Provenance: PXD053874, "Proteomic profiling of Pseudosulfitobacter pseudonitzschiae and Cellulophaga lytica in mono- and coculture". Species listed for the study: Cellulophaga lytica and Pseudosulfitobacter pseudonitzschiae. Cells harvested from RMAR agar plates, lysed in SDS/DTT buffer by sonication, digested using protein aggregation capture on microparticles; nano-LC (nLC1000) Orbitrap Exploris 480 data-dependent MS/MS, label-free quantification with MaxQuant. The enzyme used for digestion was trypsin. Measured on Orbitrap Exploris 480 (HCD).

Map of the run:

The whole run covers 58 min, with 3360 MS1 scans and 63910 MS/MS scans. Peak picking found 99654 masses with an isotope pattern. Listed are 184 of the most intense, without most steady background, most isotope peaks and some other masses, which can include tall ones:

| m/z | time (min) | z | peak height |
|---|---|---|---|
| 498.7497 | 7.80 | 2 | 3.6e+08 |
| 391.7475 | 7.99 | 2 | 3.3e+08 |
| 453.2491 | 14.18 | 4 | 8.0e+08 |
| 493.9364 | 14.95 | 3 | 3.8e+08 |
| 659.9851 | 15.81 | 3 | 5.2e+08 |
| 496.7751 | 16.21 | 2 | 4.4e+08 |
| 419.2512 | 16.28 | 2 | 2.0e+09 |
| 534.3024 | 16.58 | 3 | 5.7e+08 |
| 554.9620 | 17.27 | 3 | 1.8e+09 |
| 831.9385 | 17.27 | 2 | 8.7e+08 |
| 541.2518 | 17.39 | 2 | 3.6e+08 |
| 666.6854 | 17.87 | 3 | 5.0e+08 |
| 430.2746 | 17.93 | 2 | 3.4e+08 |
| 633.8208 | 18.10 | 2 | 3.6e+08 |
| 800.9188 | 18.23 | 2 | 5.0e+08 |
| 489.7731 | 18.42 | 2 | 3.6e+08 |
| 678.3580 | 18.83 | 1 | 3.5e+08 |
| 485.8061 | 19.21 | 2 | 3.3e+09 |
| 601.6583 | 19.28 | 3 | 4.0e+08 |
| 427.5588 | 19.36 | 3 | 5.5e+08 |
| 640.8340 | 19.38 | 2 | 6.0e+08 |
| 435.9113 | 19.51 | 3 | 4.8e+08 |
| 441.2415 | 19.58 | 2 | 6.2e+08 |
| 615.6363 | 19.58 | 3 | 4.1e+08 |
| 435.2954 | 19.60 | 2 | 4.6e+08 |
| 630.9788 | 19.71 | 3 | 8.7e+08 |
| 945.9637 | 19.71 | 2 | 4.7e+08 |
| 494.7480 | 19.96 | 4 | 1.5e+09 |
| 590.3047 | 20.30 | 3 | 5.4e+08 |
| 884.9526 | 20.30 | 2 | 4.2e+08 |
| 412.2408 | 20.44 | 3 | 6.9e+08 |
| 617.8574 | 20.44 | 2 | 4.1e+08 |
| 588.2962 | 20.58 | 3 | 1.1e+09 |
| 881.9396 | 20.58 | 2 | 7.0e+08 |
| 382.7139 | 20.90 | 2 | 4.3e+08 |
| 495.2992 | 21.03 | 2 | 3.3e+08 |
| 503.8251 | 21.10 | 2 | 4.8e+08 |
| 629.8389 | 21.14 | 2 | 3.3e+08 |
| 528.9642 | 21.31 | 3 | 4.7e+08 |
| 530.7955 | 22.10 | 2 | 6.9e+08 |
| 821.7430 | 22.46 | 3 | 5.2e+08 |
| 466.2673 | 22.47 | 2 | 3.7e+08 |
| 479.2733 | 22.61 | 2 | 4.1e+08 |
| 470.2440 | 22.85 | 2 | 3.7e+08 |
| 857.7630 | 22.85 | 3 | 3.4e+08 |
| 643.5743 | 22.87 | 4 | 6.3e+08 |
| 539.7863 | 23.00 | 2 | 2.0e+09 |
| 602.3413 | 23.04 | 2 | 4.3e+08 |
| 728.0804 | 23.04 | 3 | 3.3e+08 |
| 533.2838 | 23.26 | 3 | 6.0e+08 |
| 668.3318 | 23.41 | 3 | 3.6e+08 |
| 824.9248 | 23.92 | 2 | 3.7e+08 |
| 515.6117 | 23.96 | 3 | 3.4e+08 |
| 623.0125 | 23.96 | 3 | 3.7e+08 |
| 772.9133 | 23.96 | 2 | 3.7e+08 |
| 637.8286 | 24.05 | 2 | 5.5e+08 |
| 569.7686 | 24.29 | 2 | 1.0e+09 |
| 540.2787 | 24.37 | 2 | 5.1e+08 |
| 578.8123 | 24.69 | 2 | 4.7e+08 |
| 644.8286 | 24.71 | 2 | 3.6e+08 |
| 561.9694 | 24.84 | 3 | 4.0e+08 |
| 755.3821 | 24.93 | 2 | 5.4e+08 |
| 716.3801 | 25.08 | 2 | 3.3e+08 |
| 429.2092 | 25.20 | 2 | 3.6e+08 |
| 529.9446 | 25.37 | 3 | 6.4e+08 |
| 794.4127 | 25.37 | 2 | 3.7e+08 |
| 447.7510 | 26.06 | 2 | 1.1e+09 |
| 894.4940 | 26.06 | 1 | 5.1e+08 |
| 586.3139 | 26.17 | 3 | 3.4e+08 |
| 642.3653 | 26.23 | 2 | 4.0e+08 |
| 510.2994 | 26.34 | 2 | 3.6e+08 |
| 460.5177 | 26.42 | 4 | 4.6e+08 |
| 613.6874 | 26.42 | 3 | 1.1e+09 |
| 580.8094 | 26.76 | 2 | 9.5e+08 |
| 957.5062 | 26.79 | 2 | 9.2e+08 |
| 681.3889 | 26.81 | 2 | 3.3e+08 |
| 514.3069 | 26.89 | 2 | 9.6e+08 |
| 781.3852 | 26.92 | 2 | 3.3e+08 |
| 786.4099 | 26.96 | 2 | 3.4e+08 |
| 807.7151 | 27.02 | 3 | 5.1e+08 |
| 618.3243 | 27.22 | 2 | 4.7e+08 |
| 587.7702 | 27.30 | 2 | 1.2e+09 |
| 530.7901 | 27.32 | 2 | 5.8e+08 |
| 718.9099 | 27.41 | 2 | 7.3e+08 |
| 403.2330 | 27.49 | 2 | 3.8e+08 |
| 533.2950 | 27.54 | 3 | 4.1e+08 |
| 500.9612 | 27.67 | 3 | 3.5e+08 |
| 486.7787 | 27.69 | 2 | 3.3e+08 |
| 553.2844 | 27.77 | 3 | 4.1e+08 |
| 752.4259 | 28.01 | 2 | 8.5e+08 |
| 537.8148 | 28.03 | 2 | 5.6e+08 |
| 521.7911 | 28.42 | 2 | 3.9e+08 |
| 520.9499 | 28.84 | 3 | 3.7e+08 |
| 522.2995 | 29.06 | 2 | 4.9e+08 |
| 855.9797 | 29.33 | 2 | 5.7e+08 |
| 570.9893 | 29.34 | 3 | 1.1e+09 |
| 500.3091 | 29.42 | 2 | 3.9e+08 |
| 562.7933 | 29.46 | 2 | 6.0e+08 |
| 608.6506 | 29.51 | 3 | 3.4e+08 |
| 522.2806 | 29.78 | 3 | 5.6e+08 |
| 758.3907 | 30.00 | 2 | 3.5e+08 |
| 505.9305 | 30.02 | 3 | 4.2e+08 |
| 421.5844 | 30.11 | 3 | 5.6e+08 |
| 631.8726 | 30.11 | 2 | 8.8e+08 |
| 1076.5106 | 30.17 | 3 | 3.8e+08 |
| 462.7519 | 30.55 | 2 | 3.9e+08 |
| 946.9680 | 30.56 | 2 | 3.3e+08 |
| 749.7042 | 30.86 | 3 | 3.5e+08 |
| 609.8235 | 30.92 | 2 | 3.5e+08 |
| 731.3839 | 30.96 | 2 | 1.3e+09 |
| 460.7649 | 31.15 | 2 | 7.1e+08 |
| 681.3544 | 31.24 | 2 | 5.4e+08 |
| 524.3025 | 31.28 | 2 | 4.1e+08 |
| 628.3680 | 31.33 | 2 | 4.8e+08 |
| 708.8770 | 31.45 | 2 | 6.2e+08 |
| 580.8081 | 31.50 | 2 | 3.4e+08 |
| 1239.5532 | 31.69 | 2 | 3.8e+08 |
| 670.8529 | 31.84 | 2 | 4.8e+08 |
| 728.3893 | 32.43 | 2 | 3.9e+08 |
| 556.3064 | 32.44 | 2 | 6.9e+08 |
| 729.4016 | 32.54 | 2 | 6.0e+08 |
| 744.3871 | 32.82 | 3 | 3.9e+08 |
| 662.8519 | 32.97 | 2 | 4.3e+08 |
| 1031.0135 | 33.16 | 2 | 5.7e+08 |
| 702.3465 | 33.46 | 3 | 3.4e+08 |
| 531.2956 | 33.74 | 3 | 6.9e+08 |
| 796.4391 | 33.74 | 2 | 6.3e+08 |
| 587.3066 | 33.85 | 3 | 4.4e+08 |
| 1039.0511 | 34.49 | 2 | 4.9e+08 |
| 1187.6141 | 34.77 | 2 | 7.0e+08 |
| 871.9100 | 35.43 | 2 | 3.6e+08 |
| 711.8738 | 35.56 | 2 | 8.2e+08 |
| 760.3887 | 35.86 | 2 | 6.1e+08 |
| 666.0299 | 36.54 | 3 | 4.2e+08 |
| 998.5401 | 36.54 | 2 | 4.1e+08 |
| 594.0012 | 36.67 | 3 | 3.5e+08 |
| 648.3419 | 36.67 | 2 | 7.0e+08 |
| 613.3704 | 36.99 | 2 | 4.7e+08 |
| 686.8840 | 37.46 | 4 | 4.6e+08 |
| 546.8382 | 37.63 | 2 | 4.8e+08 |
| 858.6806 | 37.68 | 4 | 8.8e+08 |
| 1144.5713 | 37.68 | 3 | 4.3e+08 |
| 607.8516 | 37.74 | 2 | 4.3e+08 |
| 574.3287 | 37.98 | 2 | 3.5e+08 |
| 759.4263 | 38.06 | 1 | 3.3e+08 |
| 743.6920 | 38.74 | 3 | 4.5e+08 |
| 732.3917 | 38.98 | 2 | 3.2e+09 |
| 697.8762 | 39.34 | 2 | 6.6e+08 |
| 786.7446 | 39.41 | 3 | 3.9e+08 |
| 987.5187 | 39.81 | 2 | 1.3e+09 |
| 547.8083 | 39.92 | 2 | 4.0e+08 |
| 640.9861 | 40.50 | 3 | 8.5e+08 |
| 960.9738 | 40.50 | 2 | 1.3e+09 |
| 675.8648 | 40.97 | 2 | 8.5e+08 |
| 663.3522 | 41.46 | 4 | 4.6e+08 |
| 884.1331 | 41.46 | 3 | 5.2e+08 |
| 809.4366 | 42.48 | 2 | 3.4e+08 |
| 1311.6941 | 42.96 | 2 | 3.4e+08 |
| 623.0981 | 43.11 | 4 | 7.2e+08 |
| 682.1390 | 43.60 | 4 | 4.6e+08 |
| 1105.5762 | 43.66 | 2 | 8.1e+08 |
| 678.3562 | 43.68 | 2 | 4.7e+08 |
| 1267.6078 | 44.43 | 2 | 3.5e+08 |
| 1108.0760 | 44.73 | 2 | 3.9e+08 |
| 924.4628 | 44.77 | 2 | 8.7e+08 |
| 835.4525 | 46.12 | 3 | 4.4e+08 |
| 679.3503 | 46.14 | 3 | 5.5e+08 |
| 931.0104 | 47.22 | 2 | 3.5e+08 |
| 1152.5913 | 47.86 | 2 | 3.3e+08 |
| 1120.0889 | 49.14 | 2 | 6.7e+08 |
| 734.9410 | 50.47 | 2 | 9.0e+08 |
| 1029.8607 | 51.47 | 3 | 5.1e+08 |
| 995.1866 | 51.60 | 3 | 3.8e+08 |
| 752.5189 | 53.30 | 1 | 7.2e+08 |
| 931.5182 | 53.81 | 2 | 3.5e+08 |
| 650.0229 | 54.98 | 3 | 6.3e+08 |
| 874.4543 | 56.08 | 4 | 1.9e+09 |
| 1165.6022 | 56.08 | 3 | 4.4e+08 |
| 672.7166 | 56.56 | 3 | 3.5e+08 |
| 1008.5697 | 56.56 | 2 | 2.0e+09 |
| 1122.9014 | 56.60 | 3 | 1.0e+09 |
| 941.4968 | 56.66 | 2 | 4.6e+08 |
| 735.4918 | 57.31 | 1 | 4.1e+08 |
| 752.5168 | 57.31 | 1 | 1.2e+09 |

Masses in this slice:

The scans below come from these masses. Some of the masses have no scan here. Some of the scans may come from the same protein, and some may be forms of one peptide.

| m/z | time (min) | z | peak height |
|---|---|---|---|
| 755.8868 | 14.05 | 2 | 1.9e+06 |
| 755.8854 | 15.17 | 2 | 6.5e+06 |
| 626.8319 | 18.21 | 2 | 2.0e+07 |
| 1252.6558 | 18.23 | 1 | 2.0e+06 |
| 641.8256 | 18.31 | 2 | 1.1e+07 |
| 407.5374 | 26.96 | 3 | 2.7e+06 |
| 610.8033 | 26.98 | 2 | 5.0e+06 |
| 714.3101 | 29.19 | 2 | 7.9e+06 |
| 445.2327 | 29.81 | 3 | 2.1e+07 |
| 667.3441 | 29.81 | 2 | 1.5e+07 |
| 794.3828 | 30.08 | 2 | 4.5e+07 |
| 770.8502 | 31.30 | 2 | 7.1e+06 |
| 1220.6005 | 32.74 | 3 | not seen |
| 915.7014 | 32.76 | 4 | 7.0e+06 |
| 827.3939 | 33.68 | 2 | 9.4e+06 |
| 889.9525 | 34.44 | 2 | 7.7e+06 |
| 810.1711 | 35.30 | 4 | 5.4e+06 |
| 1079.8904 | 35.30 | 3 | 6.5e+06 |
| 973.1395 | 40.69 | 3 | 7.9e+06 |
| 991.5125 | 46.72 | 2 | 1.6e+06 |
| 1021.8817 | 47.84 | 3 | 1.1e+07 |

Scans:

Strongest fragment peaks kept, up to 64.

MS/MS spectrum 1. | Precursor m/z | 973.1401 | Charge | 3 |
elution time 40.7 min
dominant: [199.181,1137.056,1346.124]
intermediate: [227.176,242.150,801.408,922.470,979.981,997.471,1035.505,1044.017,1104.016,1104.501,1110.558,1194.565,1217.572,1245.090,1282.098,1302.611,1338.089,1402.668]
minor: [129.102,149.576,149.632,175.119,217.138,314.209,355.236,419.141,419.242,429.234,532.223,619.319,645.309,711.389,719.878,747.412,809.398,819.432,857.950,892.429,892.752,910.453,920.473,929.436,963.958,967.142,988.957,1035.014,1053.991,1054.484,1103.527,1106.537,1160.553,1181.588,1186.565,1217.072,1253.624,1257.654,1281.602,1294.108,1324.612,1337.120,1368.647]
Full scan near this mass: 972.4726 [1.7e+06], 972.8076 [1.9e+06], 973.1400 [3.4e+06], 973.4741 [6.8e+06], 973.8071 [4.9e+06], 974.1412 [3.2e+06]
Sequence: ILSDTDWQDEIYRTAISTNTNFSAR - 0.99
Peak assignments:
175.12  y1+
199.18  a2+
227.18  b2+
314.21  b3+
419.14  int SDTD
429.23  b4+
645.31  b6+
719.88  y13++
801.41  y14++
809.40  y7+
857.95  y15++
892.43  y8-H2O+
910.45  y8+
922.47  y16++
967.14  parent-H2O+++
979.98  y17++
997.47  y9+
1035.01  y18-H2O++
1035.51  y18-NH3++
1044.02  y18++
1103.53  b19-NH3++
1110.56  y10+
1137.06  y19++
1181.59  y11+
1194.57  y20++
1245.09  y21++
1294.11  y22-NH3++
1302.61  y22++
1337.12  y23-H2O++
1346.12  y23++
1402.67  y24++

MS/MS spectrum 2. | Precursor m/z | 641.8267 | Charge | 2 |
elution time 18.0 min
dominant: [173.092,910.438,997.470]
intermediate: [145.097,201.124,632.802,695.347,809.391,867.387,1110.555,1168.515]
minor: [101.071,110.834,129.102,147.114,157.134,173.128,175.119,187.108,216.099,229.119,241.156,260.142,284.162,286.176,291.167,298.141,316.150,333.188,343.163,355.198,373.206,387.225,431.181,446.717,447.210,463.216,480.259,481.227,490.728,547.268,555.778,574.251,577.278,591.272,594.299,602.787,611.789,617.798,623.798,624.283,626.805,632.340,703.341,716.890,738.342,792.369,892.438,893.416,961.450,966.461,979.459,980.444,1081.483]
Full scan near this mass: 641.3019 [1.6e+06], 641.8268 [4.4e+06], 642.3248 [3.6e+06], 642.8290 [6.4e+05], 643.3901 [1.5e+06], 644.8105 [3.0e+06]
Relative to scan 1, this peptide measures about 1634.76 Da lighter. The peaks in common include that scan's y1+, y7+, y8+, y9+ and y10+.
Sequence: TAISTNTNFSAR - 0.99
Peak assignments:
145.10  a2+
173.09  b2+
175.12  y1+
216.10  int TN
286.18  b3+
333.19  y3+
355.20  b4-H2O+
373.21  b4+
446.72  y8-H2O++
447.21  y8-NH3++
480.26  y4+
490.73  y9-NH3++
547.27  y10-NH3++
555.78  y10++
577.28  y5-NH3+
594.30  y5+
695.35  y6+
792.37  y7-NH3+
809.39  y7+
893.42  y8-NH3+
910.44  y8+
979.46  y9-H2O+
980.44  y9-NH3+
997.47  y9+
1110.56  y10+
Another precursor seems to contribute: ISDVEFQGDGSK (2+, m/z 641.30): y1+ 147.11, b2+ 201.12, y3+ 291.17, b3+ 316.15, y5+ 463.22, y6+ 591.27, y7+ 738.34, y8+ 867.39, y10+ 1081.48, y11+ 1168.52

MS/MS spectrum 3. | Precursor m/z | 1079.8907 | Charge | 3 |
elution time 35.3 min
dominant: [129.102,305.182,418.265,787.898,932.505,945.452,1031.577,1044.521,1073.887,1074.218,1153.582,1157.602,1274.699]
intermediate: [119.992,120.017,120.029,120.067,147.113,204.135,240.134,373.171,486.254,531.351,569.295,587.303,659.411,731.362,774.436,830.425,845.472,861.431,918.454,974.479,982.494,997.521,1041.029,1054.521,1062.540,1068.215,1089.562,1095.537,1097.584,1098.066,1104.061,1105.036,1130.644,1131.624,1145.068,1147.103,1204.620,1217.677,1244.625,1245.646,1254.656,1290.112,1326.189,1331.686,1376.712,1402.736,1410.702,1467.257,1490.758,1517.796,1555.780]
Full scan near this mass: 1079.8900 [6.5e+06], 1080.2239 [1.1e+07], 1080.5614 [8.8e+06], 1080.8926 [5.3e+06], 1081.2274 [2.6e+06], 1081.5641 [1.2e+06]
Sequence: KEDLTGSVDVLSSKDFNQGSVVSADQLLTGK - 0.99
Peak assignments:
129.10  y1-H2O+
147.11  y1+
204.14  y2+
240.13  b2-H2O+
305.18  y3+
373.17  b3+
418.27  y4+
486.25  b4+
531.35  y5+
569.30  b5-H2O+
587.30  b5+
659.41  y6+
731.36  b7+
774.44  y7+
787.90  b15++
830.43  b8+
845.47  y8+
861.43  b16++
918.45  b17++
932.51  y9+
945.45  b9+
982.49  b18++
997.52  y19++
1031.58  y10+
1041.03  y20++
1044.52  b10+
1054.52  b20++
1073.89  parent-H2O+++
1074.22  parent-NH3+++
1095.54  b21-NH3++
1097.58  y21++
1104.06  b21++
1130.64  y11+
1145.07  b22-NH3++
1147.10  y22++
1153.58  b22++
1157.60  b11+
1204.62  y23++
1217.68  y12+
1244.63  b12+
1245.65  y24-NH3++
1274.70  y13+
1290.11  b25++
1326.19  y26++
1331.69  b13+
1376.71  y27++
1402.74  y14+
1410.70  b27++
1467.26  b28++
1490.76  y29++

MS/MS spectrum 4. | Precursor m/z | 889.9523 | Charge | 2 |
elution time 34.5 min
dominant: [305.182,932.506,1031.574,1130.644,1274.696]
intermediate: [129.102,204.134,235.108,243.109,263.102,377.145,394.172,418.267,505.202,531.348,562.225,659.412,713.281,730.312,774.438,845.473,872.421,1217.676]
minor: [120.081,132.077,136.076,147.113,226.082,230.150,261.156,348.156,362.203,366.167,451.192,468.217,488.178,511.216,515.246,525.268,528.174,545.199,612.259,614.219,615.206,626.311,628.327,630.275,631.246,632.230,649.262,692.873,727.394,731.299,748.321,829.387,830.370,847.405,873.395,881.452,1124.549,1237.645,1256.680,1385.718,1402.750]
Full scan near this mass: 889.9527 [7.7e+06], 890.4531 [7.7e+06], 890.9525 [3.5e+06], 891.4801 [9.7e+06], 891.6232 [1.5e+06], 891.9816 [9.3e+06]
Compared with scan 3, this peptide measures about 1458.76 Da lighter. Recurring here: scan 3's y7+, y8+, y9+, y10+, y11+, y12+, y13+ and y14+.
Sequence: DFNQGSVVSADQLLTGK - 0.99
Peak assignments:
120.08  F immonium
129.10  y1-H2O+
147.11  y1+
204.13  y2+
235.11  a2+
243.11  int NQ
263.10  b2+
305.18  y3+
377.15  b3+
418.27  y4+
488.18  b4-NH3+
505.20  b4+
531.35  y5+
545.20  b5-NH3+
562.23  b5+
631.25  b6-H2O+
632.23  b6-NH3+
649.26  b6+
659.41  y6+
692.87  y14-H2O++
730.31  b7-H2O+
731.30  b7-NH3+
748.32  b7+
774.44  y7+
829.39  b8-H2O+
830.37  b8-NH3+
845.47  y8+
847.41  b8+
932.51  y9+
1031.57  y10+
1130.64  y11+
1217.68  y12+
1256.68  y13-H2O+
1274.70  y13+
1385.72  y14-NH3+
1402.75  y14+

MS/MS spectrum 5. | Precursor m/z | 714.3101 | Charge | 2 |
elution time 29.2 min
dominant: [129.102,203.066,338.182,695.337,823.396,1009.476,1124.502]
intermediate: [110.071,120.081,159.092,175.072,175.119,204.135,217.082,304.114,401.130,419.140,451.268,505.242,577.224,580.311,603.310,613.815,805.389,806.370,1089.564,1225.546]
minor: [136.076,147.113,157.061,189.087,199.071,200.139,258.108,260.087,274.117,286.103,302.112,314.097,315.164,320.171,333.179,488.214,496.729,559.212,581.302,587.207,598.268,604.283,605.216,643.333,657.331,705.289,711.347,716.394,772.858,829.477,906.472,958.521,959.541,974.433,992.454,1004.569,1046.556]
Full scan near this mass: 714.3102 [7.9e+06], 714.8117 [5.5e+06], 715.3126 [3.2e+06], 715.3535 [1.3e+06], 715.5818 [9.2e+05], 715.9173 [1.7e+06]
Sequence: SDTDWQDEIYR - 0.99
Peak assignments:
136.08  Y immonium
159.09  W immonium
175.07  a2+
175.12  y1+
189.09  int DT-CO
199.07  int DT-H2O
203.07  b2+
217.08  int DT
274.12  int DW-CO
286.10  b3-H2O+
302.11  int DW
304.11  b3+
320.17  y2-H2O+
338.18  y2+
401.13  b4-H2O+
419.14  b4+
451.27  y3+
496.73  y7-NH3++
505.24  y7++
559.21  int WQDE
577.22  a5+
580.31  y4+
587.21  b5-H2O+
605.22  b5+
695.34  y5+
805.39  y6-H2O+
806.37  y6-NH3+
823.40  y6+
992.45  y7-NH3+
1009.48  y7+
1124.50  y8+
1225.55  y9+

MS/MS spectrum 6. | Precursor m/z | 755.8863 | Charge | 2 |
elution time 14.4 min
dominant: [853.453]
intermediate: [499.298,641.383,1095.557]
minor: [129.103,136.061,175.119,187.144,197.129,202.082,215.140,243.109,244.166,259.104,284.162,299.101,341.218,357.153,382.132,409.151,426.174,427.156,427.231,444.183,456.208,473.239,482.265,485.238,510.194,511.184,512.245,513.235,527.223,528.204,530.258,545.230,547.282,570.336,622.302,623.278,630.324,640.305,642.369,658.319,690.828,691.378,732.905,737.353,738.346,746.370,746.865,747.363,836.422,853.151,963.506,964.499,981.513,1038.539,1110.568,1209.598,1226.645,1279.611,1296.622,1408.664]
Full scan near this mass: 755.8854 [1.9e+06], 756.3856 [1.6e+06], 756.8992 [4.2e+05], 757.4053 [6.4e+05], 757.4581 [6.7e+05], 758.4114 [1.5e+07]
Sequence: ITSNGGQPDAAPNIR - 0.99
Peak assignments:
175.12  y1+
187.14  a2+
197.13  b2-H2O+
202.08  int SN
215.14  b2+
243.11  int GGQ
259.10  int SNG
284.16  b3-H2O+
357.15  int NGGQ
427.23  y8++
456.21  b5-NH3+
473.24  b5+
499.30  y4+
512.25  b6-H2O+
513.24  b6-NH3+
530.26  b6+
570.34  y5+
630.32  a7+
640.31  b7-H2O+
641.38  y6+
658.32  b7+
690.83  y14-NH3++
737.35  b8-H2O+
738.35  b8-NH3+
747.36  parent-NH3++
836.42  y8-NH3+
853.45  y8+
963.51  y9-H2O+
964.50  y9-NH3+
981.51  y9+
1038.54  y10+
1095.56  y11+
1209.60  y12+
1279.61  y13-NH3+
1296.62  y13+

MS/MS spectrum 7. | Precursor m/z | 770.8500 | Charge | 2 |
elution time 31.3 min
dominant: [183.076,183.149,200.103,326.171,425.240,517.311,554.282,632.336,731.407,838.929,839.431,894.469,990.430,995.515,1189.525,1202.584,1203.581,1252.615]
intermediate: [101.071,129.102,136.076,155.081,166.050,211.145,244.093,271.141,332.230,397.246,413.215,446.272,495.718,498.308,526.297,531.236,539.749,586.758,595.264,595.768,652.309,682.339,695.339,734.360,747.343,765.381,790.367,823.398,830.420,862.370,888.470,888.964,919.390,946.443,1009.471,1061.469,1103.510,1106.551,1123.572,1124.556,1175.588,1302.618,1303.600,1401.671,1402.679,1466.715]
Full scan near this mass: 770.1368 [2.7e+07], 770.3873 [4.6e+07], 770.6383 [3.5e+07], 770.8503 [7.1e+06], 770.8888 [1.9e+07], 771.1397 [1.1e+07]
Against scan 5, the neutral mass is about 113.08 Da heavier. Shared peaks include scan 5's y5+, y6+ and y7+.
Sequence: LSDTDWQDEIYR - 0.60; anything else - 0.40
Peak assignments:
101.07  Q immonium
136.08  Y immonium
695.34  y5+
823.40  y6+
1009.47  y7+

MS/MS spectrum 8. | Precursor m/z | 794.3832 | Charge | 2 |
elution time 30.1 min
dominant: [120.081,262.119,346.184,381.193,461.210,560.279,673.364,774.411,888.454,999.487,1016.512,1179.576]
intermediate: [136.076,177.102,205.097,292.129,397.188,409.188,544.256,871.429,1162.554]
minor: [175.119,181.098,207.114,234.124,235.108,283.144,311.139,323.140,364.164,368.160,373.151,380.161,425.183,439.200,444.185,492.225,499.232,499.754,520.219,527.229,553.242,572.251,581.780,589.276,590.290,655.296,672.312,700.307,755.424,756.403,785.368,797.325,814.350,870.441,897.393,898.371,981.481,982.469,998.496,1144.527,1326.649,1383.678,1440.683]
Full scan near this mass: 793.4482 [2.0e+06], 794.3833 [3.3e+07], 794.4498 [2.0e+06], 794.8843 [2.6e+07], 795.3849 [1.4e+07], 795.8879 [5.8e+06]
Sequence: FGGFYQNTIVDGNR - 0.99
Peak assignments:
120.08  F immonium
136.08  Y immonium
175.12  y1+
177.10  a2+
205.10  b2+
234.12  a3+
262.12  b3+
283.14  int FY-CO
292.13  int YQ
311.14  int FY
346.18  y3+
368.16  int GFY
381.19  a4+
409.19  b4+
425.18  int GGFY
439.20  int FYQ
444.19  y4-NH3+
461.21  y4+
499.75  y9-H2O++
544.26  a5+
553.24  int FYQN
560.28  y5+
572.25  b5+
581.78  y10-NH3++
590.29  y10++
672.31  a6+
673.36  y6+
700.31  b6+
756.40  y7-H2O+
774.41  y7+
797.33  b7-NH3+
814.35  b7+
870.44  y8-H2O+
871.43  y8-NH3+
888.45  y8+
897.39  b8-H2O+
898.37  b8-NH3+
998.50  y9-H2O+
999.49  y9-NH3+
1016.51  y9+
1162.55  y10-NH3+
1179.58  y10+
1326.65  y11+
1383.68  y12+
1440.68  y13+

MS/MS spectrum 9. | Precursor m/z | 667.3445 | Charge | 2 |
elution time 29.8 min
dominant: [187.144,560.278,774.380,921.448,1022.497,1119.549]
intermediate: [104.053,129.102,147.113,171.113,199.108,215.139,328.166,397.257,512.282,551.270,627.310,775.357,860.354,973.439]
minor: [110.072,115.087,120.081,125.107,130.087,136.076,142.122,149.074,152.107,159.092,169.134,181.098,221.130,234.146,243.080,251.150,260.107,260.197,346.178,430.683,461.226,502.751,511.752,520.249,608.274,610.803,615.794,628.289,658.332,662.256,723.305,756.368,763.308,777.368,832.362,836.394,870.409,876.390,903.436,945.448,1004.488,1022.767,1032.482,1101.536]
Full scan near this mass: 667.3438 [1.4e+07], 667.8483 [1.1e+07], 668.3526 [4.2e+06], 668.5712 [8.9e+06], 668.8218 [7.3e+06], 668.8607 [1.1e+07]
Sequence: LTPTFFDDHLK - 0.99
Peak assignments:
110.07  H immonium
120.08  F immonium
129.10  y1-H2O+
130.09  y1-NH3+
147.11  y1+
171.11  int TP-CO
181.10  int TP-H2O
187.14  a2+
199.11  int TP
215.14  b2+
251.15  int HL
260.20  y2+
328.17  int PTF-H2O
346.18  int PTF
397.26  y3+
461.23  y7++
502.75  y8-H2O++
511.75  y8++
512.28  y4+
551.27  y9-H2O++
560.28  y9++
608.27  int PTFFD
610.80  y10++
627.31  y5+
756.37  y6-H2O+
774.38  y6+
903.44  y7-H2O+
921.45  y7+
1004.49  y8-H2O+
1022.50  y8+
1101.54  y9-H2O+
1119.55  y9+

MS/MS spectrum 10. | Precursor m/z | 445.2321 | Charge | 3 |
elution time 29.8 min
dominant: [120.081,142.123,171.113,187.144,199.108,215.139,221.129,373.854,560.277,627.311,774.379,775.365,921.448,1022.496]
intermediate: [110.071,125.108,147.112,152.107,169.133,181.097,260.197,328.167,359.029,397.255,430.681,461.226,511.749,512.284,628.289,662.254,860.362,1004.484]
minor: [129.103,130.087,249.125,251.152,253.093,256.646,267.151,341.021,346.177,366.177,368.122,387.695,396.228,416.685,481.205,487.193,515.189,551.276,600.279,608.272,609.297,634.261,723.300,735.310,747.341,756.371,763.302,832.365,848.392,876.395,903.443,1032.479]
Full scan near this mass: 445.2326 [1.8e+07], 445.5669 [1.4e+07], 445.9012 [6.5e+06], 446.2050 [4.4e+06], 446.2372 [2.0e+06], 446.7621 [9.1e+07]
Same neutral mass as scan 9, at another charge and at about the same time. Shared peaks include scan 9's y4+, y5+, y6+, y7+, y7++, y8+, y8++ and y9++.
Sequence: LTPTFFDDHLK - 0.99
Peak assignments:
110.07  H immonium
120.08  F immonium
129.10  y1-H2O+
130.09  y1-NH3+
147.11  y1+
171.11  int TP-CO
181.10  int TP-H2O
187.14  a2+
199.11  int TP
215.14  b2+
221.13  int TF-CO
249.13  int TF
251.15  int HL
253.09  int DH
256.65  y4++
260.20  y2+
328.17  int PTF-H2O
346.18  int PTF
366.18  int DHL
368.12  int DDH
373.85  y9+++
387.70  y6++
397.26  y3+
461.23  y7++
481.21  int DDHL
511.75  y8++
512.28  y4+
515.19  int FDDH
551.28  y9-H2O++
560.28  y9++
608.27  int PTFFD
609.30  y5-H2O+
627.31  y5+
723.30  int PTFFDD
756.37  y6-H2O+
774.38  y6+
903.44  y7-H2O+
921.45  y7+
1004.48  y8-H2O+
1022.50  y8+

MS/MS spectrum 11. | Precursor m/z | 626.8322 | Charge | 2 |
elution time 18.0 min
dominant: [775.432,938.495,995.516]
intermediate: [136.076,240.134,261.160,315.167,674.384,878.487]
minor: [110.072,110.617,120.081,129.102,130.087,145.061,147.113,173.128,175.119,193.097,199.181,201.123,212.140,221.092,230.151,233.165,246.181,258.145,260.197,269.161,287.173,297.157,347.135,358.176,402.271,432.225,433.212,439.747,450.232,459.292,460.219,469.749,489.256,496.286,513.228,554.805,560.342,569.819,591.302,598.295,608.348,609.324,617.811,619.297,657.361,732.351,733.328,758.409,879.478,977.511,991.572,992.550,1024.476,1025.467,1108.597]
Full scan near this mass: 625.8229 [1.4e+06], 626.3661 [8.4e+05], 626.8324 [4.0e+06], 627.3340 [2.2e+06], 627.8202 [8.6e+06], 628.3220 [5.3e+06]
Sequence: GSIGYTNTGGVVK - 0.99
Peak assignments:
129.10  y1-H2O+
130.09  y1-NH3+
136.08  Y immonium
145.06  b2+
147.11  y1+
173.13  int SI-CO
193.10  int GY-CO
201.12  int SI
221.09  int GY
230.15  a3+
240.13  b3-H2O+
246.18  y2+
258.15  b3+
287.17  a4+
297.16  b4-H2O+
315.17  b4+
402.27  y4+
459.29  y5+
460.22  b5-H2O+
469.75  y9++
489.26  y10-H2O++
554.81  y11++
560.34  y6+
657.36  y7-NH3+
674.38  y7+
758.41  y8-NH3+
775.43  y8+
938.50  y9+
977.51  y10-H2O+
995.52  y10+
1108.60  y11+

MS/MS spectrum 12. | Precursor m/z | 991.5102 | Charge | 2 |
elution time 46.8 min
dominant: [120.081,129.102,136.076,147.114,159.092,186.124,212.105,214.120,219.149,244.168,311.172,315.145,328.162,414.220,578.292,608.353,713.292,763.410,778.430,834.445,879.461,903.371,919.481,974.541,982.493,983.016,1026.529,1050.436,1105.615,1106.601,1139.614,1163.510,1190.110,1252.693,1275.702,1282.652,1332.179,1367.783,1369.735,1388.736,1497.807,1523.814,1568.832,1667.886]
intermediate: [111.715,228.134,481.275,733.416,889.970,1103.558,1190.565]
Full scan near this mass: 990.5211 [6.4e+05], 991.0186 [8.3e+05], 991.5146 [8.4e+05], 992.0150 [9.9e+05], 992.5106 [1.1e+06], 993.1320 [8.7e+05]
Sequence: NVNMGDVLLFTSIGYNPK - 0.99
Peak assignments:
120.08  F immonium
129.10  y1-H2O+
136.08  Y immonium
147.11  y1+
186.12  a2+
214.12  b2+
244.17  y2+
328.16  b3+
578.29  y5+
713.29  b7-NH3+
879.46  y8+
1026.53  y9+
1103.56  b10+
1139.61  y10+
1252.69  y11+
1523.81  y14+

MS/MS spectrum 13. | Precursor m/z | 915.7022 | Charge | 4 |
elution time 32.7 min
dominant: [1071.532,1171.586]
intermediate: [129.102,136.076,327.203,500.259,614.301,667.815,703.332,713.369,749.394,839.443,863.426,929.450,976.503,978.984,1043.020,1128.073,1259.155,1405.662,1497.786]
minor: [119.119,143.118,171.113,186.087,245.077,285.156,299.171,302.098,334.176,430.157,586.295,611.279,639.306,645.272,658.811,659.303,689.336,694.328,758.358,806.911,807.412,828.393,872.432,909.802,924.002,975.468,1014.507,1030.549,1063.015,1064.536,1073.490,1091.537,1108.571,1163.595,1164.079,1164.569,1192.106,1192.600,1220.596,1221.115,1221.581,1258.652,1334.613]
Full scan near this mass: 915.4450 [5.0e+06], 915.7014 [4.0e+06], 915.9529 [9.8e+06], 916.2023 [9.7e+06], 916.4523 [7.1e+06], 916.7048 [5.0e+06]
Sequence: GLYSEKNAIDEGGALGGAVNMDPTKPVFDVNPNNR - 0.99
Peak assignments:
136.08  Y immonium
143.12  a2+
171.11  b2+
186.09  int NA
245.08  int DE
285.16  int AVN
299.17  int NAI
302.10  int DEG
327.20  int PTK
334.18  b3+
500.26  y4+
586.30  y10++
614.30  y5+
639.31  b12++
658.81  b13-H2O++
659.30  b13-NH3++
667.82  b13++
694.33  b14-H2O++
703.33  b14++
713.37  y6+
749.39  y13++
806.91  y14++
807.41  y14++ M+1
828.39  y7+
863.43  b8+
872.43  y15++
929.45  y16++
975.47  y8+
976.50  b9+
978.98  y17++
1014.51  y18++
1043.02  y19++
1063.02  y20-NH3++
1071.53  y20++
1073.49  b22-NH3++
1091.54  b10+
1128.07  y21++
1163.60  y22++
1171.59  y10+
1192.11  y23++
1192.60  y23++ M+1
1220.60  b11+
1334.61  b13+
1405.66  b14+
1497.79  y13+

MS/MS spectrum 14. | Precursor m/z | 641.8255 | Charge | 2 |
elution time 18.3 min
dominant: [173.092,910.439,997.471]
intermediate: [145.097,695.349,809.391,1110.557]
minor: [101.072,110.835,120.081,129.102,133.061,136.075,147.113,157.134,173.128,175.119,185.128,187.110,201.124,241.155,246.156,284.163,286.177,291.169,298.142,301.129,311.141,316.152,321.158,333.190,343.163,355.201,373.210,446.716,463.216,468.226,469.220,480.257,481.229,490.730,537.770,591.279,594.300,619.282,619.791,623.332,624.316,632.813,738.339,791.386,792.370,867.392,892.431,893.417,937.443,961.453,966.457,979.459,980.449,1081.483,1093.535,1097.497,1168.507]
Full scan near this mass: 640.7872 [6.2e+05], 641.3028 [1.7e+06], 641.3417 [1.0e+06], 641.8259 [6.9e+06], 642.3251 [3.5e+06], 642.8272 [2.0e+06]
The same precursor as scan 2 and at about the same time. Shared peaks include scan 2's y3+, y4+, y5+, y6+, y7+, y8+, y9+ and y10+.
Sequence: TAISTNTNFSAR - 0.99
Peak assignments:
120.08  F immonium
145.10  a2+
157.13  int AI-CO
173.09  b2+
175.12  y1+
185.13  int AI
246.16  y2+
286.18  b3+
333.19  y3+
355.20  b4-H2O+
373.21  b4+
446.72  y8-H2O++
480.26  y4+
490.73  y9-NH3++
594.30  y5+
632.81  parent-H2O++
695.35  y6+
791.39  y7-H2O+
792.37  y7-NH3+
809.39  y7+
892.43  y8-H2O+
893.42  y8-NH3+
910.44  y8+
979.46  y9-H2O+
980.45  y9-NH3+
997.47  y9+
1093.54  y10-NH3+
1110.56  y10+
Another precursor seems to contribute: ISDVEFQGDGSK (2+, m/z 641.30): y1+ 147.11, b2+ 201.12, y3+ 291.17, b3+ 316.15, y5+ 463.22, y7+ 738.34, y9+ 966.46, y10+ 1081.48, y11+ 1168.51

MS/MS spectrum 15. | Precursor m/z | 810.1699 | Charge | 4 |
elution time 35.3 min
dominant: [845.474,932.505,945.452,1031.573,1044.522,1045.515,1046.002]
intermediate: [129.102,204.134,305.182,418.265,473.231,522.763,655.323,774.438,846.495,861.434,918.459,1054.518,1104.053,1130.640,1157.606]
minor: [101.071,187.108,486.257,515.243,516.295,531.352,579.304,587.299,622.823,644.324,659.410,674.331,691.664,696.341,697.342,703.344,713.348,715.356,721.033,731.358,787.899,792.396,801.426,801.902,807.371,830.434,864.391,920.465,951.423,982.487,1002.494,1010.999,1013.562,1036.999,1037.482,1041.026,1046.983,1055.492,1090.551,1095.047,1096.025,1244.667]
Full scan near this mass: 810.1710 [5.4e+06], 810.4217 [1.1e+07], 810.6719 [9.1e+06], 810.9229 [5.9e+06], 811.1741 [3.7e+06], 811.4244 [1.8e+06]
The same neutral mass as scan 3, at another charge and at about the same time. The peaks in common include that scan's y5+, y6+, y7+, y8+, y9+, y10+, y11+ and y20++.
Sequence: KEDLTGSVDVLSSKDFNQGSVVSADQLLTGK - 0.99
Peak assignments:
101.07  Q immonium
129.10  y1-H2O+
187.11  y2-NH3+
204.13  y2+
305.18  y3+
418.27  y4+
473.23  b9++
486.26  b4+
516.30  y10++
522.76  b10++
531.35  y5+
579.30  b11++
587.30  b5+
622.82  b12++
644.32  b6+
655.32  b18+++
659.41  y6+
674.33  b19+++
703.34  b20+++
713.35  b7-H2O+
731.36  b7+
774.44  y7+
787.90  b15++
830.43  b8+
845.47  y8+
861.43  b16++
918.46  b17++
932.51  y9+
945.45  b9+
982.49  b18++
1002.49  b19-NH3++
1011.00  b19++
1013.56  y10-H2O+
1031.57  y10+
1041.03  y20++
1044.52  b10+
1045.52  b20-H2O++
1046.00  b20-NH3++
1054.52  b20++
1095.05  b21-H2O++
1104.05  b21++
1130.64  y11+
1157.61  b11+

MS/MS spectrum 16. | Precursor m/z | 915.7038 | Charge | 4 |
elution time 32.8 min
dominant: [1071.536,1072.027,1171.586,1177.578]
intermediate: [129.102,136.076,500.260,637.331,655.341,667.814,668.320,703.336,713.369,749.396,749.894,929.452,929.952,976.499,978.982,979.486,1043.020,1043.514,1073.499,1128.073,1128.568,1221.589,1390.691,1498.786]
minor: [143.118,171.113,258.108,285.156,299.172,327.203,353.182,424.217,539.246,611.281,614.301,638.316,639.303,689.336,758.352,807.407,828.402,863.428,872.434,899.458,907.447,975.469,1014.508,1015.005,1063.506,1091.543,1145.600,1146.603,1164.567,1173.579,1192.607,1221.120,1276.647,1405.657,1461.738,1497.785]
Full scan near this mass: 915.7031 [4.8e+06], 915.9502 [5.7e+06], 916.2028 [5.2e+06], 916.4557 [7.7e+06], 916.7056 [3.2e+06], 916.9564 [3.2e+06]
Same precursor as scan 13 and at about the same time. The peaks in common include scan 13's y13++, y15++, y16++, y17++, y18++, y19++, y20++ and y21++.
Sequence: GLYSEKNAIDEGGALGGAVNMDPTKPVFDVNPNNR - 0.99
Peak assignments:
136.08  Y immonium
143.12  a2+
171.11  b2+
285.16  int AVN
299.17  int NAI
327.20  int PTK
500.26  y4+
614.30  y5+
639.30  b12++
667.81  b13++
668.32  b13++ M+1
703.34  b14++
713.37  y6+
749.40  y13++
749.89  y13++ M+1
828.40  y7+
863.43  b8+
872.43  y15++
929.45  y16++
929.95  y16++ M+1
975.47  y8+
976.50  b9+
978.98  y17++
979.49  y17++ M+1
1014.51  y18++
1015.01  y18++ M+1
1043.02  y19++
1043.51  y19++ M+1
1071.54  y20++
1073.50  b22-NH3++
1091.54  b10+
1128.07  y21++
1128.57  y21++ M+1
1171.59  y10+
1390.69  y27-NH3++
1405.66  b14+
1497.79  y13+
1498.79  y13+ M+1

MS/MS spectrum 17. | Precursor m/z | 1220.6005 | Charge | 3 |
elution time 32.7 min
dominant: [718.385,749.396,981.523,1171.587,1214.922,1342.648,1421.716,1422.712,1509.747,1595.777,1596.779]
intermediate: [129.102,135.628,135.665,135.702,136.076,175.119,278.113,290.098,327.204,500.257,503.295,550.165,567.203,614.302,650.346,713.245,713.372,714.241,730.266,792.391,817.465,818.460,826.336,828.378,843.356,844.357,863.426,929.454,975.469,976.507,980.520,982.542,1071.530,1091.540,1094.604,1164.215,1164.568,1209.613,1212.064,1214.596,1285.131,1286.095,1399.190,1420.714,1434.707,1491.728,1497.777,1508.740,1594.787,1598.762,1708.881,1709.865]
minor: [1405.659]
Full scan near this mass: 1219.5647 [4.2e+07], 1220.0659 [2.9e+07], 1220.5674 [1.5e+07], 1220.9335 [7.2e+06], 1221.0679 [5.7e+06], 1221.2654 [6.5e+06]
Same neutral mass as scan 13, at another charge and at about the same time. Recurring here: that scan's y5+, y6+, y8+, y10+, y13+, y13++, y16++ and y20++.
Sequence: GLYSEKNAIDEGGALGGAVNMDPTKPVFDVNPNNR - 0.90
Peak assignments:
136.08  Y immonium
175.12  y1+
327.20  int PTK
500.26  y4+
614.30  y5+
650.35  y11++
713.37  y6+
749.40  y13++
792.39  b7+
863.43  b8+
929.45  y16++
975.47  y8+
976.51  b9+
1071.53  y20++
1091.54  b10+
1171.59  y10+
1214.60  parent-H2O+++
1214.92  parent-NH3+++
1285.13  y25++
1342.65  y26++
1399.19  y27++
1405.66  b14+
1434.71  y28++
1491.73  y29++
1497.78  y13+
1594.79  y14-H2O+
1595.78  y14-NH3+
1596.78  y14-NH3+ M+1
Another precursor seems to contribute: SSDYNYLSSPDDIYVSQSQIR (2+, m/z 1219.06): b3+ 290.10, y4+ 503.30, b5+ 567.20, y6+ 718.39, b6+ 730.27, b7+ 843.36, y8+ 980.52, y12+ 1420.71

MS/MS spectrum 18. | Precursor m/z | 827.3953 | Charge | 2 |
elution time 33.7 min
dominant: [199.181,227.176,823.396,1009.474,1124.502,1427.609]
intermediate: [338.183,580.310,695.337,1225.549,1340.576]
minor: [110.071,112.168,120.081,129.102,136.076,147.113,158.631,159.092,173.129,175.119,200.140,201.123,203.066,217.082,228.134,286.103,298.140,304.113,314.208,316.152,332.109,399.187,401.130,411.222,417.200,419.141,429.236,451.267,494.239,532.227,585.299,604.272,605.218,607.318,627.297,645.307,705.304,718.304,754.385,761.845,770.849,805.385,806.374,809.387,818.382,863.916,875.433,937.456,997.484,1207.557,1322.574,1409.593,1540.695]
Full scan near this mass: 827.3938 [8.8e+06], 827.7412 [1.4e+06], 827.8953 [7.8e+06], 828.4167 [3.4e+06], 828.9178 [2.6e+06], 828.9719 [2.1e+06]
Against scan 5, this peptide measures about 226.17 Da heavier. Shared peaks include that scan's y2+, y3+, y4+, y5+, y6+, y7+, y8+ and y9+. Shifted by that mass: that scan's b2+ to 429.24 (b4+ here), b4+ to 645.31 (b6+ here).
Sequence: ILSDTDWQDEIYR - 0.99
Peak assignments:
136.08  Y immonium
159.09  W immonium
173.13  int LS-CO
175.12  y1+
199.18  a2+
201.12  int LS
203.07  int SD
217.08  int DT
227.18  b2+
286.10  int SDT-H2O
298.14  int LSD-H2O
304.11  int SDT
314.21  b3+
316.15  int LSD
332.11  int DTD
338.18  y2+
411.22  b4-H2O+
417.20  int LSDT
419.14  int SDTD
429.24  b4+
451.27  y3+
580.31  y4+
604.27  y9-H2O++
627.30  b6-H2O+
645.31  b6+
695.34  y5+
705.30  y11-H2O++
761.85  y12-H2O++
770.85  y12++
805.39  y6-H2O+
806.37  y6-NH3+
818.38  parent-H2O++
823.40  y6+
1009.47  y7+
1124.50  y8+
1225.55  y9+
1322.57  y10-H2O+
1340.58  y10+
1409.59  y11-H2O+
1427.61  y11+
1540.70  y12+

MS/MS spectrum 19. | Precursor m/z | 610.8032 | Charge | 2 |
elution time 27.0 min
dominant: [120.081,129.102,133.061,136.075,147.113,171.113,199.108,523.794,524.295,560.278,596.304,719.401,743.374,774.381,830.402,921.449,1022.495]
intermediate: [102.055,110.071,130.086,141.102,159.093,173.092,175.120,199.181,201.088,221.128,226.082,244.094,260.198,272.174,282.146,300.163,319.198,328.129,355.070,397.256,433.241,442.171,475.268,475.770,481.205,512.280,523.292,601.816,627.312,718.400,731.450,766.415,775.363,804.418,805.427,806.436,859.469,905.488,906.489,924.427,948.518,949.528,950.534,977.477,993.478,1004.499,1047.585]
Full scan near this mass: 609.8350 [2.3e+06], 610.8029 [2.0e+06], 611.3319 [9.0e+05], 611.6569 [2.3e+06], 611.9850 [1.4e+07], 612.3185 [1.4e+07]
Compared with scan 9, this peptide measures about 113.08 Da lighter. The peaks in common include scan 9's y2+, y3+, y4+, y5+, y6+, y7+, y8+ and y9++.
Sequence: TPTFFDDHLK - 0.99
Peak assignments:
110.07  H immonium
120.08  F immonium
129.10  y1-H2O+
130.09  y1-NH3+
147.11  y1+
171.11  a2+
199.11  b2+
260.20  y2+
282.15  b3-H2O+
397.26  y3+
481.21  b8++
512.28  y4+
560.28  y9++
627.31  y5+
774.38  y6+
921.45  y7+
1022.50  y8+

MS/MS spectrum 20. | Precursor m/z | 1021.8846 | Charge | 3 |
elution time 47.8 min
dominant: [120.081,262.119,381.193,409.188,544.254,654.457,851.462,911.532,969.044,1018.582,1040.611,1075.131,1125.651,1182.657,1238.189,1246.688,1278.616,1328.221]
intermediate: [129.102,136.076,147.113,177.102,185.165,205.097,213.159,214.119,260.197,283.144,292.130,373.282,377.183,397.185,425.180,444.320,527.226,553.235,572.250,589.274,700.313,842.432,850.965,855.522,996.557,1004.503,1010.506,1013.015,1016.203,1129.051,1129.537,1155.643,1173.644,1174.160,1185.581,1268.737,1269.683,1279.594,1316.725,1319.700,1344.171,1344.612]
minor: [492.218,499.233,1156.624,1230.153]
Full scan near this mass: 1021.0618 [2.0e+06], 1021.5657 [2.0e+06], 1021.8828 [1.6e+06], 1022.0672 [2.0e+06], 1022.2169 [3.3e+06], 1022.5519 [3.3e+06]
Compared with scan 8, the neutral mass is about 1475.88 Da heavier. The peaks in common include scan 8's b2+, b3+, b4+, b5+ and b6+. Moved by the same mass, divided by the ion's charge: that scan's y10++ to 1328.22 (y24++ here).
Sequence: FGGFYQNTIVDGNRLLLDGQSNPLALLK - 0.99
Peak assignments:
120.08  F immonium
129.10  y1-H2O+
136.08  Y immonium
147.11  y1+
177.10  a2+
185.17  int IV-CO
205.10  b2+
213.16  int IV
260.20  y2+
262.12  b3+
292.13  int YQ
373.28  y3+
381.19  a4+
409.19  b4+
425.18  int GGFY
444.32  y4+
544.25  a5+
572.25  b5+
654.46  y6+
700.31  b6+
855.52  y8+
911.53  y17++
969.04  y18++
1016.20  parent-NH3+++
1018.58  y19++
1040.61  y10+
1075.13  y20++
1125.65  y21++
1155.64  y11+
1174.16  y22-NH3++
1182.66  y22++
1238.19  y23-NH3++
1246.69  y23++
1268.74  y12+
1319.70  y24-NH3++
1328.22  y24++

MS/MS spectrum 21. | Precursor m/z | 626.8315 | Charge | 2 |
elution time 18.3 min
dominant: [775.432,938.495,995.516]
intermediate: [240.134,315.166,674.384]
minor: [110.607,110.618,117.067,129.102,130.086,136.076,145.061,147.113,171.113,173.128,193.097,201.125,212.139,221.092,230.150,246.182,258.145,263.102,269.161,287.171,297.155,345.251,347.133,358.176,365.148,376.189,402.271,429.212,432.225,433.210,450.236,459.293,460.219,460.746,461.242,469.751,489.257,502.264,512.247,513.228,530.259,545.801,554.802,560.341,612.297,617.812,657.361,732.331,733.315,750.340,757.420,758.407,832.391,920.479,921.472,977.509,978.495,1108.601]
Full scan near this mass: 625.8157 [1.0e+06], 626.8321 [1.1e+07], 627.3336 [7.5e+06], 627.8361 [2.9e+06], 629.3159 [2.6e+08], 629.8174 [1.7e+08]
The same precursor as scan 11 and at about the same time. The peaks in common include scan 11's y6+, y7+, y8+, y9+, y9++, y10+, y11+ and y11++.
Sequence: GSIGYTNTGGVVK - 0.99
Peak assignments:
117.07  a2+
129.10  y1-H2O+
130.09  y1-NH3+
136.08  Y immonium
145.06  b2+
147.11  y1+
171.11  int IG
173.13  int SI-CO
193.10  int GY-CO
201.13  int SI
221.09  int GY
230.15  a3+
240.13  b3-H2O+
246.18  y2+
258.15  b3+
287.17  a4+
297.16  b4-H2O+
315.17  b4+
345.25  y3+
402.27  y4+
459.29  y5+
460.22  b5-H2O+
460.75  y9-H2O++
461.24  y9-NH3++
469.75  y9++
489.26  y10-H2O++
545.80  y11-H2O++
554.80  y11++
560.34  y6+
657.36  y7-NH3+
674.38  y7+
757.42  y8-H2O+
758.41  y8-NH3+
775.43  y8+
920.48  y9-H2O+
921.47  y9-NH3+
938.50  y9+
977.51  y10-H2O+
978.50  y10-NH3+
995.52  y10+
1108.60  y11+

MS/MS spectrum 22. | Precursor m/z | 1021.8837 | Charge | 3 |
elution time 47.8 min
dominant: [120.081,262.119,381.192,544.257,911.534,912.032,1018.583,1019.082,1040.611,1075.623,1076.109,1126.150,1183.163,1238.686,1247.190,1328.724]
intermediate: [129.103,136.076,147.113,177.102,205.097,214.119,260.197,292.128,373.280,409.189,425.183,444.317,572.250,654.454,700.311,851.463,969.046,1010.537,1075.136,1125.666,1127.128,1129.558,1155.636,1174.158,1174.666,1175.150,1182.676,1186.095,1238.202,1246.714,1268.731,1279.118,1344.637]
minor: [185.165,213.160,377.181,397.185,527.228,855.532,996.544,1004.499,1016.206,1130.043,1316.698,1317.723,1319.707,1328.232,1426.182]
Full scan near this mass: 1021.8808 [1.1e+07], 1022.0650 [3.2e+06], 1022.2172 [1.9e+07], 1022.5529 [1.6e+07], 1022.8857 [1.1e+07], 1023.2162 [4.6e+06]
Same precursor as scan 20 and at about the same time. Shared peaks include that scan's y17++, y18++, y19++, y20++, y21++, y22++, y23++ and y24++.
Sequence: FGGFYQNTIVDGNRLLLDGQSNPLALLK - 0.99
Peak assignments:
120.08  F immonium
129.10  y1-H2O+
136.08  Y immonium
147.11  y1+
177.10  a2+
205.10  b2+
260.20  y2+
262.12  b3+
373.28  y3+
381.19  a4+
409.19  b4+
425.18  int GGFY
444.32  y4+
544.26  a5+
572.25  b5+
654.45  y6+
700.31  b6+
855.53  y8+
911.53  y17++
912.03  y17++ M+1
969.05  y18++
1016.21  parent-NH3+++
1018.58  y19++
1019.08  y19++ M+1
1040.61  y10+
1075.14  y20++
1125.67  y21++
1155.64  y11+
1174.16  y22-NH3++
1174.67  y22-NH3++ M+1
1182.68  y22++
1238.20  y23-NH3++
1246.71  y23++
1268.73  y12+
1319.71  y24-NH3++
1328.23  y24++

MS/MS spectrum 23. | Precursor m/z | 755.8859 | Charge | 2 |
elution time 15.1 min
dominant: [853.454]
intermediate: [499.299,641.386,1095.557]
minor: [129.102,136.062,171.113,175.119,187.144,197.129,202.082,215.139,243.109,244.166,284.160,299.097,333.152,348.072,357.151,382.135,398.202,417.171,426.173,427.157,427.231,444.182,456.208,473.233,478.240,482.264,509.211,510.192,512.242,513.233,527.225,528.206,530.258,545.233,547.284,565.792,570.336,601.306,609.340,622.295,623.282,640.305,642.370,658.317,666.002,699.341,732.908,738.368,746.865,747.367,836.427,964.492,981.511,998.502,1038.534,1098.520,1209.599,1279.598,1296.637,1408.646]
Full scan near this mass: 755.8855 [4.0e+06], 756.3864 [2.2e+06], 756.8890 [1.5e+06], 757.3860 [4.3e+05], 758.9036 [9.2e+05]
The same precursor as scan 6. Recurring here: that scan's y5+, y8+, y8++, y9+, y10+, y11+, y12+ and y13+.
Sequence: ITSNGGQPDAAPNIR - 0.99
Peak assignments:
175.12  y1+
187.14  a2+
197.13  b2-H2O+
202.08  int SN
215.14  b2+
243.11  int GGQ
284.16  b3-H2O+
357.15  int NGGQ
398.20  b4-H2O+
427.23  y8++
456.21  b5-NH3+
473.23  b5+
499.30  y4+
512.24  b6-H2O+
513.23  b6-NH3+
530.26  b6+
570.34  y5+
640.31  b7-H2O+
658.32  b7+
699.34  y14++
747.37  parent-NH3++
836.43  y8-NH3+
853.45  y8+
964.49  y9-NH3+
981.51  y9+
1038.53  y10+
1095.56  y11+
1209.60  y12+
1279.60  y13-NH3+
1296.64  y13+

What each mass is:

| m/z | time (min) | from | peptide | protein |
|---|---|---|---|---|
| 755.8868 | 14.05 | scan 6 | ITSNGGQPDAAPNIR | TonB-dependent receptor plug (F0RHI0) |
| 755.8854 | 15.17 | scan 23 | ITSNGGQPDAAPNIR | TonB-dependent receptor plug (F0RHI0) |
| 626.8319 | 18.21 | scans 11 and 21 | GSIGYTNTGGVVK | TonB-dependent receptor plug (F0RHI0) |
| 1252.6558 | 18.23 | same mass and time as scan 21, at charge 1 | GSIGYTNTGGVVK | TonB-dependent receptor plug (F0RHI0) |
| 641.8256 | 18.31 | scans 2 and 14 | TAISTNTNFSAR | TonB-dependent receptor plug (F0RHI0) |
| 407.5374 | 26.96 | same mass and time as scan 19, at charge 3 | TPTFFDDHLK | TonB-dependent receptor plug (F0RHI0) |
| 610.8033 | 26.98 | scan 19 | TPTFFDDHLK | TonB-dependent receptor plug (F0RHI0) |
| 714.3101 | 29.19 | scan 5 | SDTDWQDEIYR | TonB-dependent receptor plug (F0RHI0) |
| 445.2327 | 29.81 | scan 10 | LTPTFFDDHLK | TonB-dependent receptor plug (F0RHI0) |
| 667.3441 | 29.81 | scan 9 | LTPTFFDDHLK | TonB-dependent receptor plug (F0RHI0) |
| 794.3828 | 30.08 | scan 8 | FGGFYQNTIVDGNR | TonB-dependent receptor plug (F0RHI0) |
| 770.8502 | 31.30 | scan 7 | LSDTDWQDEIYR (uncertain) | TonB-dependent receptor plug (F0RHI0), if the peptide is right |
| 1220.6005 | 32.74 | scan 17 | GLYSEKNAIDEGGALGGAVNMDPTKPVFDVNPNNR | TonB-dependent receptor plug (F0RHI0) |
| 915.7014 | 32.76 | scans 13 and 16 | GLYSEKNAIDEGGALGGAVNMDPTKPVFDVNPNNR | TonB-dependent receptor plug (F0RHI0) |
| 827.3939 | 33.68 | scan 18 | ILSDTDWQDEIYR | TonB-dependent receptor plug (F0RHI0) |
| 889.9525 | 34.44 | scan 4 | DFNQGSVVSADQLLTGK | TonB-dependent receptor plug (F0RHI0) |
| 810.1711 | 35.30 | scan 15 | KEDLTGSVDVLSSKDFNQGSVVSADQLLTGK | TonB-dependent receptor plug (F0RHI0) |
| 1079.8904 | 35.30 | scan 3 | KEDLTGSVDVLSSKDFNQGSVVSADQLLTGK | TonB-dependent receptor plug (F0RHI0) |
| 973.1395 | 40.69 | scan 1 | ILSDTDWQDEIYRTAISTNTNFSAR | TonB-dependent receptor plug (F0RHI0) |
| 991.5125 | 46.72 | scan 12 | NVNMGDVLLFTSIGYNPK | TonB-dependent receptor plug (F0RHI0) |
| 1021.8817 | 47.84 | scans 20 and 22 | FGGFYQNTIVDGNRLLLDGQSNPLALLK | TonB-dependent receptor plug (F0RHI0) |

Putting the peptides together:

- Scans 1, 2, 3, 4, 5, 6, 8, 9, 10, 11, 12, 13, 14, 15, 16, 17, 18, 19, 20, 21, 22 and 23: 14 peptides of TonB-dependent receptor plug (Celly_2429, F0RHI0). These scans cover residues 64-81, 114-144, 150-164, 304-328, 339-351, 364-374 and 381-443 of its 1027 residues. Scan 7 may belong here too.